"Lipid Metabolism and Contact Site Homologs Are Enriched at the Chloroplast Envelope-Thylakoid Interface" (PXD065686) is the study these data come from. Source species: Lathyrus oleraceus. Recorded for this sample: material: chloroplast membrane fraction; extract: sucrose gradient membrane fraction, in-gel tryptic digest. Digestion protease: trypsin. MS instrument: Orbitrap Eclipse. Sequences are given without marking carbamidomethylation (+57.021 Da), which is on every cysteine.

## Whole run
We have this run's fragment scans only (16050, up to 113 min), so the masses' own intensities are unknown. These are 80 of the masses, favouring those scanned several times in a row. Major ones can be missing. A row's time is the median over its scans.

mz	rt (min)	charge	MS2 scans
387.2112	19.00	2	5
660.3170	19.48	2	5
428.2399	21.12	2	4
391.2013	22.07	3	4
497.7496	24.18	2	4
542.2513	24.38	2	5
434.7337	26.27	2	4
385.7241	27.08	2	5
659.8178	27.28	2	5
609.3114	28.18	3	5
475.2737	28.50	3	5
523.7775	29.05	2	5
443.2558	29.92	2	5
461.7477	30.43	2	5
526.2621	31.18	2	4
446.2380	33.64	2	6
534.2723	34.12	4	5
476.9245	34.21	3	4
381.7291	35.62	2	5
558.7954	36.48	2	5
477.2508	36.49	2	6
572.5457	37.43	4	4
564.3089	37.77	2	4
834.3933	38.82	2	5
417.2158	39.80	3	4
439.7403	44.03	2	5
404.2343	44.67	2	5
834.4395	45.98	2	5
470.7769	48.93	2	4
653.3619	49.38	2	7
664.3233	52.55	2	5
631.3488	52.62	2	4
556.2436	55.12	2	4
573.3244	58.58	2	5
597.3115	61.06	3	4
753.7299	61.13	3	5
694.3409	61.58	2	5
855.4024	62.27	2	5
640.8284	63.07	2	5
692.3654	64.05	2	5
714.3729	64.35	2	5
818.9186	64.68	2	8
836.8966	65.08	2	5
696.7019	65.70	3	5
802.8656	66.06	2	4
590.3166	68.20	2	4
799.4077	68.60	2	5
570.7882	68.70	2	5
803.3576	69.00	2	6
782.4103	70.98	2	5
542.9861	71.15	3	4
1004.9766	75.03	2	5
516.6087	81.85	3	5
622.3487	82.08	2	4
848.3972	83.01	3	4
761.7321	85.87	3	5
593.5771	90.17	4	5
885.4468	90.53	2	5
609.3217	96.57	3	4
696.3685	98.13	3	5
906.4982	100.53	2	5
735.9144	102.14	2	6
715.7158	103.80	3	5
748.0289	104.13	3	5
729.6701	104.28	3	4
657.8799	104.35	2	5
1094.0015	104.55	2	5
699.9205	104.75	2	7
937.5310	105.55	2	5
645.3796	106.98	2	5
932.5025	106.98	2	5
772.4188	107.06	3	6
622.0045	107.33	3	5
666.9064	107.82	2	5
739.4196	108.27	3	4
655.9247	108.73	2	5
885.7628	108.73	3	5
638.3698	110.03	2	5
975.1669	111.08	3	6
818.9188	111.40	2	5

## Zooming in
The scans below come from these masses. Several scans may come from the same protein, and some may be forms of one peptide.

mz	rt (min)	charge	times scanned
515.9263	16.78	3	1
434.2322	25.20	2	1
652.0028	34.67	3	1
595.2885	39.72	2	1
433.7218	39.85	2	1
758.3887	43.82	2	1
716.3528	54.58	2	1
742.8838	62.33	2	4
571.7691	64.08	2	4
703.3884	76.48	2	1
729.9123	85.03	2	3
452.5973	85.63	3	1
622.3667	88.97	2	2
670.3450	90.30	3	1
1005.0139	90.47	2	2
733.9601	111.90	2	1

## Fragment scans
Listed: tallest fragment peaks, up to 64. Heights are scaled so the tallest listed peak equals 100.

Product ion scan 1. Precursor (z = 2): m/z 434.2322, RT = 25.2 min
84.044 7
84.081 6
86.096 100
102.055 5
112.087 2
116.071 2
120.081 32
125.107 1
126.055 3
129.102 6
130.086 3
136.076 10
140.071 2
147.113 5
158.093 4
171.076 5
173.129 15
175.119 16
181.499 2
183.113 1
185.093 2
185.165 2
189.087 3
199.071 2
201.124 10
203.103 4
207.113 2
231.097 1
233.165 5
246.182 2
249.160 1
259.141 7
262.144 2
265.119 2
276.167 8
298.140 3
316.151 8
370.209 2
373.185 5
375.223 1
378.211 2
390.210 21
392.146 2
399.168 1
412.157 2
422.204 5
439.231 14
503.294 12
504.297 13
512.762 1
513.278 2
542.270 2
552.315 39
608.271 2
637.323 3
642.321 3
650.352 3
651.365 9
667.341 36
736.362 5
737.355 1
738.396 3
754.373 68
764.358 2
Ranked matches:
1) ISDLYTR, 99%
What each peak is: 175.119 (y1), 276.167 (y2), 439.231 (y3), 552.315 (y4), 667.341 (y5), 754.373 (y6), 201.124 (b2), 316.151 (b3), 158.093 (y1-NH3), 259.141 (y2-NH3), 422.204 (y3-NH3), 736.362 (y6-H2O), 183.113 (b2-H2O), 298.140 (b3-H2O), 173.129 (a2), 265.119 (int YT), 86.096 (Imm-L/I), 112.087 (Imm-R-NH3), 136.076 (Imm-Y)

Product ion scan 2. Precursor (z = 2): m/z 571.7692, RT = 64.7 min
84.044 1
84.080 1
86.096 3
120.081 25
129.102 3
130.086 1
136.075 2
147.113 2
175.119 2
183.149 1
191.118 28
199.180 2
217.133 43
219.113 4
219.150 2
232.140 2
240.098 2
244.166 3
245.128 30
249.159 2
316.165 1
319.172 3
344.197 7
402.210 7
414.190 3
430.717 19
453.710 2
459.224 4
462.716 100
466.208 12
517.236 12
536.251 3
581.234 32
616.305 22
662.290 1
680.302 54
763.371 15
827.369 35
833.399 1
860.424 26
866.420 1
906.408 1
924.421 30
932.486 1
Ranked matches:
1) AFPFVDM[+15.9949]SGR, 99%
What each peak is: 175.119 (y1), 232.140 (y2), 319.172 (y3), 466.208 (y4), 581.234 (y5), 680.302 (y6), 827.369 (y7), 414.190 (y7++), 924.421 (y8), 462.716 (y8++), 536.251 (y9++), 219.113 (b2), 316.165 (b3), 402.210 (y4-CH4SO), 517.236 (y5-CH4SO), 616.305 (y6-CH4SO), 662.290 (y6-H2O), 763.371 (y7-CH4SO), 860.424 (y8-CH4SO), 906.408 (y8-H2O), 430.717 (y8-CH4SO++), 453.710 (y8-H2O++), 191.118 (a2), 217.133 (int FP-CO), 245.128 (int FP), 344.197 (int PFV), 459.224 (int PFVD), 120.081 (Imm-F)

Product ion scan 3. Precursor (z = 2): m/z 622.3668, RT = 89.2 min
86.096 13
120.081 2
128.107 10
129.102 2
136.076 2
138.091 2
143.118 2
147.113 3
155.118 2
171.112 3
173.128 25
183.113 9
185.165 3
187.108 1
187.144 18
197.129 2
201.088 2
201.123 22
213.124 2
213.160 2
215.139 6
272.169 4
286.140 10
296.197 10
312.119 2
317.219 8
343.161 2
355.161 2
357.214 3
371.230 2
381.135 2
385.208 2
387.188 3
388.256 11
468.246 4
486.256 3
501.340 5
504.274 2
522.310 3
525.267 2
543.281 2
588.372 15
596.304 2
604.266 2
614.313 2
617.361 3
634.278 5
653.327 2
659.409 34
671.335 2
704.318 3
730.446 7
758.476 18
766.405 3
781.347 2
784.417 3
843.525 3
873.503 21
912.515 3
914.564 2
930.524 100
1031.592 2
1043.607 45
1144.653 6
Ranked matches:
1) VTIGDVASLAGLK, 99%
What each peak is: 147.113 (y1), 317.219 (y3), 388.256 (y4), 501.340 (y5), 588.372 (y6), 659.409 (y7), 758.476 (y8), 873.503 (y9), 930.524 (y10), 1043.607 (y11), 522.310 (y11++), 1144.653 (y12), 201.123 (b2), 371.230 (b4), 486.256 (b5), 129.102 (y1-H2O), 912.515 (y10-H2O), 183.113 (b2-H2O), 296.197 (b3-H2O), 468.246 (b5-H2O), 173.128 (a2), 143.118 (int IG-CO), 171.112 (int IG), 187.144 (int TI-CO), 197.129 (int TI-H2O), 215.139 (int TI), 286.140 (int IGD), 343.161 (int GDVA), 385.208 (int IGDV), 387.188 (int TIGD), 86.096 (Imm-L/I)

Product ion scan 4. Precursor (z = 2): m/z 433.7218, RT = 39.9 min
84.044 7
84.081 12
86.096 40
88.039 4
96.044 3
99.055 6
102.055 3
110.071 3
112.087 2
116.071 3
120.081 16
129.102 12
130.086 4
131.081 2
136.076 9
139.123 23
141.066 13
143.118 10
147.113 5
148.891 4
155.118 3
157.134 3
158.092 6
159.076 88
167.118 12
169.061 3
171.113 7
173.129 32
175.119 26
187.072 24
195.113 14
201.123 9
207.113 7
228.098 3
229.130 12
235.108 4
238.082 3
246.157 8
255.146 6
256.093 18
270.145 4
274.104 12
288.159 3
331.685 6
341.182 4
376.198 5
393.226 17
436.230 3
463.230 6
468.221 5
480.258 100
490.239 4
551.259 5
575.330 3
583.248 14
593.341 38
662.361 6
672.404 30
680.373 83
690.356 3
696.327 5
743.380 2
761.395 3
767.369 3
Ranked matches:
1) DASLSFAR, 99%
What each peak is: 175.119 (y1), 246.157 (y2), 393.226 (y3), 480.258 (y4), 593.341 (y5), 680.373 (y6), 187.072 (b2), 274.104 (b3), 158.092 (y1-NH3), 229.130 (y2-NH3), 376.198 (y3-NH3), 463.230 (y4-NH3), 575.330 (y5-H2O), 662.361 (y6-H2O), 331.685 (y6-H2O++), 169.061 (b2-H2O), 256.093 (b3-H2O), 88.039 (a1), 159.076 (a2), 173.129 (int SL-CO), 201.123 (int SL), 207.113 (int SF-CO), 235.108 (int SF), 270.145 (int SLS-H2O), 288.159 (int SLS), 86.096 (Imm-L/I), 112.087 (Imm-R-NH3), 120.081 (Imm-F)

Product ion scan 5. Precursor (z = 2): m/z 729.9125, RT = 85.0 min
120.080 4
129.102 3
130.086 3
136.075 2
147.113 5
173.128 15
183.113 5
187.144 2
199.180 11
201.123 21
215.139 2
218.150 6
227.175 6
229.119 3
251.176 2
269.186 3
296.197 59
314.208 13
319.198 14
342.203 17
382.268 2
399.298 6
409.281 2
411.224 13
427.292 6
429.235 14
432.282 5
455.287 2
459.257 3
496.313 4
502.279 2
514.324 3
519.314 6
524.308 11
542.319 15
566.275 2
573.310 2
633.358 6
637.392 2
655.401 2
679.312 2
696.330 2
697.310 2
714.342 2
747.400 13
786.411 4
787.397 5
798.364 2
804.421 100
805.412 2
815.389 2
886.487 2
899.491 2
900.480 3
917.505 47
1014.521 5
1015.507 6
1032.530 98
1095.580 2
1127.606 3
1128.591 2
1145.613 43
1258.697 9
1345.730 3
Ranked matches:
1) LSLLDIGNNSLTAK, 99%
What each peak is: 147.113 (y1), 218.150 (y2), 319.198 (y3), 432.282 (y4), 519.314 (y5), 633.358 (y6), 747.400 (y7), 804.421 (y8), 917.505 (y9), 459.257 (y9++), 1032.530 (y10), 1145.613 (y11), 573.310 (y11++), 1258.697 (y12), 1345.730 (y13), 201.123 (b2), 314.208 (b3), 427.292 (b4), 542.319 (b5), 655.401 (b6), 129.102 (y1-H2O), 130.086 (y1-NH3), 786.411 (y8-H2O), 787.397 (y8-NH3), 899.491 (y9-H2O), 900.480 (y9-NH3), 1014.521 (y10-H2O), 1015.507 (y10-NH3), 1127.606 (y11-H2O), 1128.591 (y11-NH3), 183.113 (b2-H2O), 296.197 (b3-H2O), 409.281 (b4-H2O), 524.308 (b5-H2O), 637.392 (b6-H2O), 173.128 (a2), 399.298 (a4), 514.324 (a5), 187.144 (int LT-CO), 199.180 (int LL-CO), 215.139 (int LT), 227.175 (int LL), 229.119 (int LD), 342.203 (int LLD), 429.235 (int SLLD), 455.287 (int LLDI)

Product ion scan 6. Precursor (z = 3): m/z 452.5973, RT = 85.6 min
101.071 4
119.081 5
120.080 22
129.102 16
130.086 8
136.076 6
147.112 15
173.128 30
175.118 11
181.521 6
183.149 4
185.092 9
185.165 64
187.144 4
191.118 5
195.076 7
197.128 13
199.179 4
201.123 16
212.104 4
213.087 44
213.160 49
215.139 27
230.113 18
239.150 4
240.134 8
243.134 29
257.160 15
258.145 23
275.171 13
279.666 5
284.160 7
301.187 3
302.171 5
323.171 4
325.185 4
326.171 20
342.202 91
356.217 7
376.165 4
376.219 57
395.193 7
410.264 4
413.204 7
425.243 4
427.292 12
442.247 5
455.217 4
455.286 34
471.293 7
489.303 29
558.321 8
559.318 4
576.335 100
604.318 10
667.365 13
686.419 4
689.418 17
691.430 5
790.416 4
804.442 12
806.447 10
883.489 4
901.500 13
Ranked matches:
1) VLELPDISLTQK, 99%
What each peak is: 147.112 (y1), 275.171 (y2), 376.219 (y3), 489.303 (y4), 576.335 (y5), 689.418 (y6), 804.442 (y7), 901.500 (y8), 213.160 (b2), 342.202 (b3), 455.286 (b4), 667.365 (b6), 129.102 (y1-H2O), 130.086 (y1-NH3), 257.160 (y2-H2O), 258.145 (y2-NH3), 471.293 (y4-H2O), 558.321 (y5-H2O), 279.666 (y5-H2O++), 883.489 (y8-H2O), 442.247 (y8-H2O++), 185.165 (a2), 427.292 (a4), 173.128 (int IS-CO), 185.092 (int PD-CO), 187.144 (int LT-CO), 197.128 (int LT-H2O), 201.123 (int IS), 212.104 (int TQ-H2O), 213.087 (int PD), 215.139 (int LT), 230.113 (int TQ), 243.134 (int LE), 284.160 (int SLT-H2O), 302.171 (int SLT), 326.171 (int LPD), 356.217 (int LEL), 413.204 (int PDIS), 455.217 (int ELPD), 101.071 (Imm-Q)

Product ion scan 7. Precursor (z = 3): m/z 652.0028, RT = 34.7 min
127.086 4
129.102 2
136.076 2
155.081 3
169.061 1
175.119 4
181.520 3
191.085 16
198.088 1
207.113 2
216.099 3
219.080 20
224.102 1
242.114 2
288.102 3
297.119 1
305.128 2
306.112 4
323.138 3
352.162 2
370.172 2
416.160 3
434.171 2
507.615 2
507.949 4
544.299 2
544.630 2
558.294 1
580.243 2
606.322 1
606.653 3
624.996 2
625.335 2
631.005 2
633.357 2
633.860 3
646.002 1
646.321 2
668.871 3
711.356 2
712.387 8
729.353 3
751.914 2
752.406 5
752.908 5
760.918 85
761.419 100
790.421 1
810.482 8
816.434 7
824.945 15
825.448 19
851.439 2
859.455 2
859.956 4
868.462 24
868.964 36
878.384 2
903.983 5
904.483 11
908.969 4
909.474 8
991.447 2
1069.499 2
Ranked matches:
1) M[+15.9949]ASQPSANNARPPTVQIR, 99%
What each peak is: 175.119 (y1), 810.482 (y7), 633.357 (y11++), 668.871 (y12++), 712.387 (y13++), 760.918 (y14++), 824.945 (y15++), 868.462 (y16++), 903.983 (y17++), 219.080 (b2), 306.112 (b3), 434.171 (b4), 751.914 (y14-H2O++), 752.406 (y14-NH3++), 816.434 (y15-NH3++), 859.455 (y16-H2O++), 859.956 (y16-NH3++), 155.081 (b2-CH4SO), 242.114 (b3-CH4SO), 288.102 (b3-H2O), 370.172 (b4-CH4SO), 416.160 (b4-H2O), 191.085 (a2), 646.002 (p-H2O+++), 646.321 (p-NH3+++), 198.088 (int SQ-H2O), 216.099 (int SQ), 633.860 (y11++ isotope), 752.908 (y14-NH3++ isotope), 761.419 (y14++ isotope), 825.448 (y15++ isotope), 868.964 (y16++ isotope)

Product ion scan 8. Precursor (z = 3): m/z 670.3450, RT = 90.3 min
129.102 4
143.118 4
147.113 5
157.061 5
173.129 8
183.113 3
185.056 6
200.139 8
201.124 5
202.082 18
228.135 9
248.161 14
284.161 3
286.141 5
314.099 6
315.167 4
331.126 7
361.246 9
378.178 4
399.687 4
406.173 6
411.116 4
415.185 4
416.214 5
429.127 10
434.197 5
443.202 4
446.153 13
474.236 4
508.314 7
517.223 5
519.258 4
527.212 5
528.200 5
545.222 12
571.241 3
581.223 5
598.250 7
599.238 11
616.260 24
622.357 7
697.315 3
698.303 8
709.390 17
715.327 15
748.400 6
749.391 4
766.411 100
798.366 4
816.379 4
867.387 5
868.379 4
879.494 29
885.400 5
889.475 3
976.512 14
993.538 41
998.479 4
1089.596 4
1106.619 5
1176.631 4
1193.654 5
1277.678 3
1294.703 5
Ranked matches:
1) SNEDVAVTSLNLGSNFLTK, 99%
What each peak is: 147.113 (y1), 248.161 (y2), 361.246 (y3), 508.314 (y4), 622.357 (y5), 709.390 (y6), 766.411 (y7), 879.494 (y8), 993.538 (y9), 1106.619 (y10), 1193.654 (y11), 1294.703 (y12), 202.082 (b2), 331.126 (b3), 446.153 (b4), 545.222 (b5), 616.260 (b6), 715.327 (b7), 816.379 (b8), 129.102 (y1-H2O), 748.400 (y7-H2O), 749.391 (y7-NH3), 976.512 (y9-NH3), 1089.596 (y10-NH3), 1176.631 (y11-NH3), 1277.678 (y12-NH3), 185.056 (b2-NH3), 314.099 (b3-NH3), 429.127 (b4-NH3), 527.212 (b5-H2O), 528.200 (b5-NH3), 598.250 (b6-H2O), 697.315 (b7-H2O), 698.303 (b7-NH3), 798.366 (b8-H2O), 885.400 (b9-H2O), 998.479 (b10-H2O), 517.223 (a5), 173.129 (int VT-CO), 183.113 (int VT-H2O), 200.139 (int LN-CO), 201.124 (int VT), 228.135 (int LN), 286.141 (int DVA), 315.167 (int SLN), 406.173 (int GSNF), 415.185 (int EDVA), 416.214 (int TSLN)

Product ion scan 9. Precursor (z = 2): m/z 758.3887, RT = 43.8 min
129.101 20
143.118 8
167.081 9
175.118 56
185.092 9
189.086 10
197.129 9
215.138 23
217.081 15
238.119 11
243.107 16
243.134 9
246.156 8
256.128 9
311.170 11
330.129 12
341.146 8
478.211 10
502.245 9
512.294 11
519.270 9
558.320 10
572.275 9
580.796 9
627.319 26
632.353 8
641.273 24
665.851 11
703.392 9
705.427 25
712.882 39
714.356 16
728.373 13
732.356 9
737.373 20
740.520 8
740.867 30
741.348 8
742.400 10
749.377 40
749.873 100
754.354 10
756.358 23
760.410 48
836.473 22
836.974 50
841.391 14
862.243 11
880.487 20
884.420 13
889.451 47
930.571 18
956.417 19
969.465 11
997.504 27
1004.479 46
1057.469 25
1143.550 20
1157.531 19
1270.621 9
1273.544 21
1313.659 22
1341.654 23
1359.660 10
Ranked matches:
1) ANGLRDEGALCLAR, 99%
What each peak is: 175.118 (y1), 246.156 (y2), 519.270 (y4), 632.353 (y5), 703.392 (y6), 760.410 (y7), 889.451 (y8), 1004.479 (y9), 580.796 (y10++), 665.851 (y12++), 243.107 (b3), 512.294 (b5), 627.319 (b6), 756.358 (b7), 884.420 (b9), 997.504 (b10), 1157.531 (b11), 1270.621 (b12), 1341.654 (b13), 502.245 (y4-NH3), 1143.550 (y10-NH3), 572.275 (y10-NH3++), 1313.659 (y12-NH3), 714.356 (y13-NH3++), 749.377 (p-H2O++), 749.873 (p-NH3++)

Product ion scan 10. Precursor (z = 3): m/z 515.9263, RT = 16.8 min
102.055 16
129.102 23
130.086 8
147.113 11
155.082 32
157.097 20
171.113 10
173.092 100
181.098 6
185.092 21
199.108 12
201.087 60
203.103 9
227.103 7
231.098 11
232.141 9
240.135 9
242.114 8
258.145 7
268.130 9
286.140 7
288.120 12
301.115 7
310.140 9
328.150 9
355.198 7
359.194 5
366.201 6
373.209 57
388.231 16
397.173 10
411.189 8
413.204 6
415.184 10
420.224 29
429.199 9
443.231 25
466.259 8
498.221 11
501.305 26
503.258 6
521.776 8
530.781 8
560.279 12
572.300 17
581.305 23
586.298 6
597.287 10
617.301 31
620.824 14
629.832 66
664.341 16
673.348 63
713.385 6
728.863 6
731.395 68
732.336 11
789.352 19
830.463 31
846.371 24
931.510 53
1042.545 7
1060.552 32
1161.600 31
Ranked matches:
1) AESPTETVTEKPEK, 99%
What each peak is: 147.113 (y1), 373.209 (y3), 501.305 (y4), 731.395 (y6), 366.201 (y6++), 830.463 (y7), 931.510 (y8), 466.259 (y8++), 1060.552 (y9), 530.781 (y9++), 1161.600 (y10), 581.305 (y10++), 629.832 (y11++), 420.224 (y11+++), 673.348 (y12++), 201.087 (b2), 288.120 (b3), 129.102 (y1-H2O), 130.086 (y1-NH3), 258.145 (y2-H2O), 355.198 (y3-H2O), 713.385 (y6-H2O), 1042.545 (y9-H2O), 521.776 (y9-H2O++), 572.300 (y10-H2O++), 620.824 (y11-H2O++), 664.341 (y12-H2O++), 728.863 (y13-H2O++), 173.092 (a2), 157.097 (int SP-CO), 171.113 (int PT-CO), 181.098 (int PT-H2O), 185.092 (int SP), 199.108 (int PT), 203.103 (int TE-CO), 227.103 (int PE), 231.098 (int TE), 268.130 (int SPT-H2O), 286.140 (int SPT), 310.140 (int PTE-H2O), 328.150 (int PTE), 359.194 (int TEK), 415.184 (int ESPT), 429.199 (int PTET), 102.055 (Imm-E)

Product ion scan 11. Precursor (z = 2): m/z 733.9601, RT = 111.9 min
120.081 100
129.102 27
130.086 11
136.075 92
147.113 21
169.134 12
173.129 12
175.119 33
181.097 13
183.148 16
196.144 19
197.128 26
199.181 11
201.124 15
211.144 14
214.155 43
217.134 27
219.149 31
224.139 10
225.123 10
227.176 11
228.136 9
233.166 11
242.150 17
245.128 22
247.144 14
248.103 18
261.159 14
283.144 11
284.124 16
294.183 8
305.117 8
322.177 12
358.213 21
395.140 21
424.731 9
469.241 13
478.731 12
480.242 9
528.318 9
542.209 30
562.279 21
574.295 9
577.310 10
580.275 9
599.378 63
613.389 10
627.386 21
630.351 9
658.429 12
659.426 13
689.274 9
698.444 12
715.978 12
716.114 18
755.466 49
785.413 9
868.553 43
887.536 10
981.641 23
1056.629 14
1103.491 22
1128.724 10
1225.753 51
Ranked matches: no peptide assigned

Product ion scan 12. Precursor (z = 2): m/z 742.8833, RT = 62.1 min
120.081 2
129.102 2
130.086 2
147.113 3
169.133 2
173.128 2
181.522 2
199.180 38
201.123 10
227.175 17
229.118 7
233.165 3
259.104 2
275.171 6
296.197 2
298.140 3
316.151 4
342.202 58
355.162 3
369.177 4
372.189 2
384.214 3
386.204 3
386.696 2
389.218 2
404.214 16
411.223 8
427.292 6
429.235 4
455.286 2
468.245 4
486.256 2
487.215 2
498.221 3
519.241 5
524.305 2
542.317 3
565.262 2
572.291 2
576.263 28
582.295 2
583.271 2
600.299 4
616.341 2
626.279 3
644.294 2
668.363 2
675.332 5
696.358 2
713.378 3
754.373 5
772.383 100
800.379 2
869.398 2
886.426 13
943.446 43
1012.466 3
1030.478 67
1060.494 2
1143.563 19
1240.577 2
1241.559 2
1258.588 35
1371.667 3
Ranked matches:
1) ILDLSGNPVGDEGAK, 99%
What each peak is: 147.113 (y1), 275.171 (y3), 404.214 (y4), 519.241 (y5), 576.263 (y6), 675.332 (y7), 772.383 (y8), 386.696 (y8++), 886.426 (y9), 943.446 (y10), 1030.478 (y11), 1143.563 (y12), 572.291 (y12++), 1258.588 (y13), 1371.667 (y14), 227.175 (b2), 342.202 (b3), 455.286 (b4), 542.317 (b5), 713.378 (b7), 129.102 (y1-H2O), 130.086 (y1-NH3), 201.123 (y2-NH3), 386.204 (y4-H2O), 754.373 (y8-H2O), 869.398 (y9-NH3), 1012.466 (y11-H2O), 1240.577 (y13-H2O), 1241.559 (y13-NH3), 524.305 (b5-H2O), 696.358 (b7-NH3), 199.180 (a2), 427.292 (a4), 229.118 (int LD), 259.104 (int SGN), 298.140 (int DLS-H2O), 316.151 (int DLS), 369.177 (int PVGD), 372.189 (int LSGN), 429.235 (int LDLS), 498.221 (int PVGDE)

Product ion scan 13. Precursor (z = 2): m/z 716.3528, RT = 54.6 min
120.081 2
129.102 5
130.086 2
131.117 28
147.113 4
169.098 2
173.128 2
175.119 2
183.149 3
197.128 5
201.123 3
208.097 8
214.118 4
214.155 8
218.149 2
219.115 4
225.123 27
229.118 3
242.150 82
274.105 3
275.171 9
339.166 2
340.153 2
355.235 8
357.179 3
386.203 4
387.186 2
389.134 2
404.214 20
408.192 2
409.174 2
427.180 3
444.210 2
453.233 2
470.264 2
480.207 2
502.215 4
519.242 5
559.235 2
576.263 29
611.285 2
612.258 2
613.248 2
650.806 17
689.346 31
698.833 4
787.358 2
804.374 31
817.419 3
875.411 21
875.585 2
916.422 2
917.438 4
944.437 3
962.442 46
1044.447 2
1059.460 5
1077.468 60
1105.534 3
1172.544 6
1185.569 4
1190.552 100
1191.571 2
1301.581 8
Ranked matches:
1) LQLN[+0.9840]SADLGDEGAK, 99%
What each peak is: 147.113 (y1), 218.149 (y2), 275.171 (y3), 404.214 (y4), 519.242 (y5), 576.263 (y6), 689.346 (y7), 804.374 (y8), 875.411 (y9), 962.442 (y10), 1077.468 (y11), 1190.552 (y12), 242.150 (b2), 355.235 (b3), 470.264 (b4), 129.102 (y1-H2O), 130.086 (y1-NH3), 201.123 (y2-NH3), 386.203 (y4-H2O), 387.186 (y4-NH3), 502.215 (y5-NH3), 559.235 (y6-NH3), 944.437 (y10-H2O), 1059.460 (y11-H2O), 1172.544 (y12-H2O), 1301.581 (y13-NH3), 650.806 (y13-H2O++), 225.123 (b2-NH3), 453.233 (b4-NH3), 214.155 (a2), 229.118 (int LN[+0.9840]), 274.105 (int N[+0.9840]SA), 357.179 (int QLN[+0.9840]), 444.210 (int QLN[+0.9840]S)

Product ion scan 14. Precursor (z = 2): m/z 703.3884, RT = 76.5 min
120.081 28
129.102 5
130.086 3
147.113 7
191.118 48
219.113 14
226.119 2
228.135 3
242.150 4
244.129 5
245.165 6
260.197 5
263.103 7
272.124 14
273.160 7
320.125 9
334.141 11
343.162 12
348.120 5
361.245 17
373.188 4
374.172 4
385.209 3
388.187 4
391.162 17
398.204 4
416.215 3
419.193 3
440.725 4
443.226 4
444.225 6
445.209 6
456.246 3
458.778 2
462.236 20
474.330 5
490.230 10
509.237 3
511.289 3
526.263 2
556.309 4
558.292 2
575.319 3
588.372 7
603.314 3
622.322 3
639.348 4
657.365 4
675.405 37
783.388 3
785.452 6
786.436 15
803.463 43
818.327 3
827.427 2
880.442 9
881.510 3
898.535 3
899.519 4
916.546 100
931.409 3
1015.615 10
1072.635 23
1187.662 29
Ranked matches:
1) AFDGVLQSNITLK, 99%
What each peak is: 147.113 (y1), 260.197 (y2), 361.245 (y3), 474.330 (y4), 588.372 (y5), 675.405 (y6), 803.463 (y7), 916.546 (y8), 458.778 (y8++), 1015.615 (y9), 1072.635 (y10), 1187.662 (y11), 219.113 (b2), 334.141 (b3), 391.162 (b4), 490.230 (b5), 603.314 (b6), 129.102 (y1-H2O), 130.086 (y1-NH3), 785.452 (y7-H2O), 786.436 (y7-NH3), 898.535 (y8-H2O), 899.519 (y8-NH3), 191.118 (a2), 462.236 (a5), 575.319 (a6), 228.135 (int NI), 242.150 (int LQ), 263.103 (int FD), 272.124 (int DGV), 320.125 (int FDG), 385.209 (int DGVL), 416.215 (int SNIT), 419.193 (int FDGV), 443.226 (int LQSN), 120.081 (Imm-F)
Looks chimeric with: ISM[+15.9949]PEEDLLNAPGETYSVK/3 at m/z 703.67, with 445.209 (b4), 783.388 (y7), 818.327 (b7), 880.442 (y8), 931.409 (b8)

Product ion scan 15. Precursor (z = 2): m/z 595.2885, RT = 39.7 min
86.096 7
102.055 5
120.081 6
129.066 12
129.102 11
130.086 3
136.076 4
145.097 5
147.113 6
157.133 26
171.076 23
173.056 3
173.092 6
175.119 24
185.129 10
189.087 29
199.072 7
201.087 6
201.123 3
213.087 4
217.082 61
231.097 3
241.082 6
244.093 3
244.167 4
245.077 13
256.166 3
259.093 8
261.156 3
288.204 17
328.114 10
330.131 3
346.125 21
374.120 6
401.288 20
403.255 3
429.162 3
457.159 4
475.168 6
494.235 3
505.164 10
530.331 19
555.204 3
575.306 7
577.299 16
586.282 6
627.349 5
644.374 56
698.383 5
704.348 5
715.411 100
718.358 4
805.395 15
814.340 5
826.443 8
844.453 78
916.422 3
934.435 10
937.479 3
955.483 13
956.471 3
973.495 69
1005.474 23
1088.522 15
Ranked matches:
1) TDEEANELLR, 99%
What each peak is: 175.119 (y1), 288.204 (y2), 401.288 (y3), 530.331 (y4), 644.374 (y5), 715.411 (y6), 844.453 (y7), 973.495 (y8), 1088.522 (y9), 217.082 (b2), 346.125 (b3), 475.168 (b4), 627.349 (y5-NH3), 698.383 (y6-NH3), 826.443 (y7-H2O), 955.483 (y8-H2O), 956.471 (y8-NH3), 199.072 (b2-H2O), 328.114 (b3-H2O), 457.159 (b4-H2O), 189.087 (a2), 586.282 (p-H2O++), 173.092 (int EA-CO), 201.087 (int EA), 231.097 (int EE-CO), 241.082 (int EE-H2O), 244.093 (int NE), 245.077 (int DE), 259.093 (int EE), 330.131 (int EEA), 374.120 (int DEE), 86.096 (Imm-L/I), 102.055 (Imm-E)

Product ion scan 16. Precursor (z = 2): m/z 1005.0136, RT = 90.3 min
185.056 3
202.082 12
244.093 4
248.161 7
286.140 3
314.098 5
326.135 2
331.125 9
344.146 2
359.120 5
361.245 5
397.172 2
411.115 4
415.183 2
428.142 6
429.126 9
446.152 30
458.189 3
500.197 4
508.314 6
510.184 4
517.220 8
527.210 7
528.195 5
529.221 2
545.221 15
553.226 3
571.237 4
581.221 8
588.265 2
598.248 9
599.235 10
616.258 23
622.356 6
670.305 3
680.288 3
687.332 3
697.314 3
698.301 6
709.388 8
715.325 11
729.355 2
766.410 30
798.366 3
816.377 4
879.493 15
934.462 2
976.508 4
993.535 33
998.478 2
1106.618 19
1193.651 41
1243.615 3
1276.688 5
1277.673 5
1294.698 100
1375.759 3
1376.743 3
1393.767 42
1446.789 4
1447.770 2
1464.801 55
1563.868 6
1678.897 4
Same neutral mass as scan 8, in a different charge state and at about the same time. Recurring here: that scan's y5, y6, y7, y8, y9, y10, y11 and y12.
Ranked matches:
1) SNEDVAVTSLNLGSNFLTK, 99%
What each peak is: 248.161 (y2), 361.245 (y3), 508.314 (y4), 622.356 (y5), 709.388 (y6), 766.410 (y7), 879.493 (y8), 993.535 (y9), 1106.618 (y10), 1193.651 (y11), 1294.698 (y12), 1393.767 (y13), 1464.801 (y14), 1563.868 (y15), 1678.897 (y16), 202.082 (b2), 331.125 (b3), 446.152 (b4), 545.221 (b5), 616.258 (b6), 715.325 (b7), 816.377 (b8), 1243.615 (b12), 976.508 (y9-NH3), 1276.688 (y12-H2O), 1277.673 (y12-NH3), 1375.759 (y13-H2O), 1376.743 (y13-NH3), 1446.789 (y14-H2O), 1447.770 (y14-NH3), 185.056 (b2-NH3), 314.098 (b3-NH3), 428.142 (b4-H2O), 429.126 (b4-NH3), 527.210 (b5-H2O), 528.195 (b5-NH3), 598.248 (b6-H2O), 599.235 (b6-NH3), 697.314 (b7-H2O), 698.301 (b7-NH3), 798.366 (b8-H2O), 998.478 (b10-H2O), 588.265 (a6), 687.332 (a7), 244.093 (int NE), 286.140 (int DVA), 326.135 (int EDV-H2O), 344.146 (int EDV), 359.120 (int NED), 415.183 (int EDVA), 458.189 (int NEDV)

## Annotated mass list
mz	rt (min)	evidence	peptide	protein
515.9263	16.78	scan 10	AESPTETVTEKPEK	DnaJ homologue (P92424)
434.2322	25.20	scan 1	ISDLYTR	Neuronal calcium sensor 1 (A0A9D4W5Z4)
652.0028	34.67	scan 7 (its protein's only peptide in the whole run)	M[+15.9949]ASQPSANNARPPTVQIR	Ras- protein RABD2a (A0A9D5AYG3) (rests on one peptide)
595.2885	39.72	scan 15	TDEEANELLR	NusB/RsmB/TIM44 domain-containing protein (A0A9D4VP56)
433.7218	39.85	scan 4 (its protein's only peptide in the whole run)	DASLSFAR	RanBP2-type domain-containing protein (A0A9D4YPF3) (rests on one peptide)
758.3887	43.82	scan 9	ANGLRDEGALCLAR	Protein NLRC3 (A0A9D4YDX6)
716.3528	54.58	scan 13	LQLN[+0.9840]SADLGDEGAK	Protein NLRC3 (A0A9D4YDX6)
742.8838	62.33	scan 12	ILDLSGNPVGDEGAK	Protein NLRC3 (A0A9D4YDX6)
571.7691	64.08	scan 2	AFPFVDM[+15.9949]SGR	Protein NLRC3 (A0A9D4YDX6)
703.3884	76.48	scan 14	AFDGVLQSNITLK	Protein NLRC3 (A0A9D4YDX6)
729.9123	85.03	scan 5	LSLLDIGNNSLTAK	Protein NLRC3 (A0A9D4YDX6)
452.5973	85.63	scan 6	VLELPDISLTQK	Iron-sulfur cluster biosynthesis family protein (A0A9D4Y1R8)
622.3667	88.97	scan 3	VTIGDVASLAGLK	Iron-sulfur cluster biosynthesis family protein (A0A9D4Y1R8)
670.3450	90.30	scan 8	SNEDVAVTSLNLGSNFLTK	Protein NLRC3 (A0A9D4YDX6)
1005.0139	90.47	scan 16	SNEDVAVTSLNLGSNFLTK	Protein NLRC3 (A0A9D4YDX6)
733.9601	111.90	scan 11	unassigned	-

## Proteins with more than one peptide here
- Scans 2, 5, 8, 9, 12, 13, 14 and 16: 7 peptides of Protein NLRC3 (KIW84_023345, A0A9D4YDX6). These scans cover residues 175-184, 221-248, 263-276, 373-386, 520-533 and 566-584 of its 609 residues.
- Scans 3 and 6: 2 peptides of Iron-sulfur cluster biosynthesis family protein (KIW84_035019, A0A9D4Y1R8). These scans cover residues 89-101 and 454-465 of its 512 residues.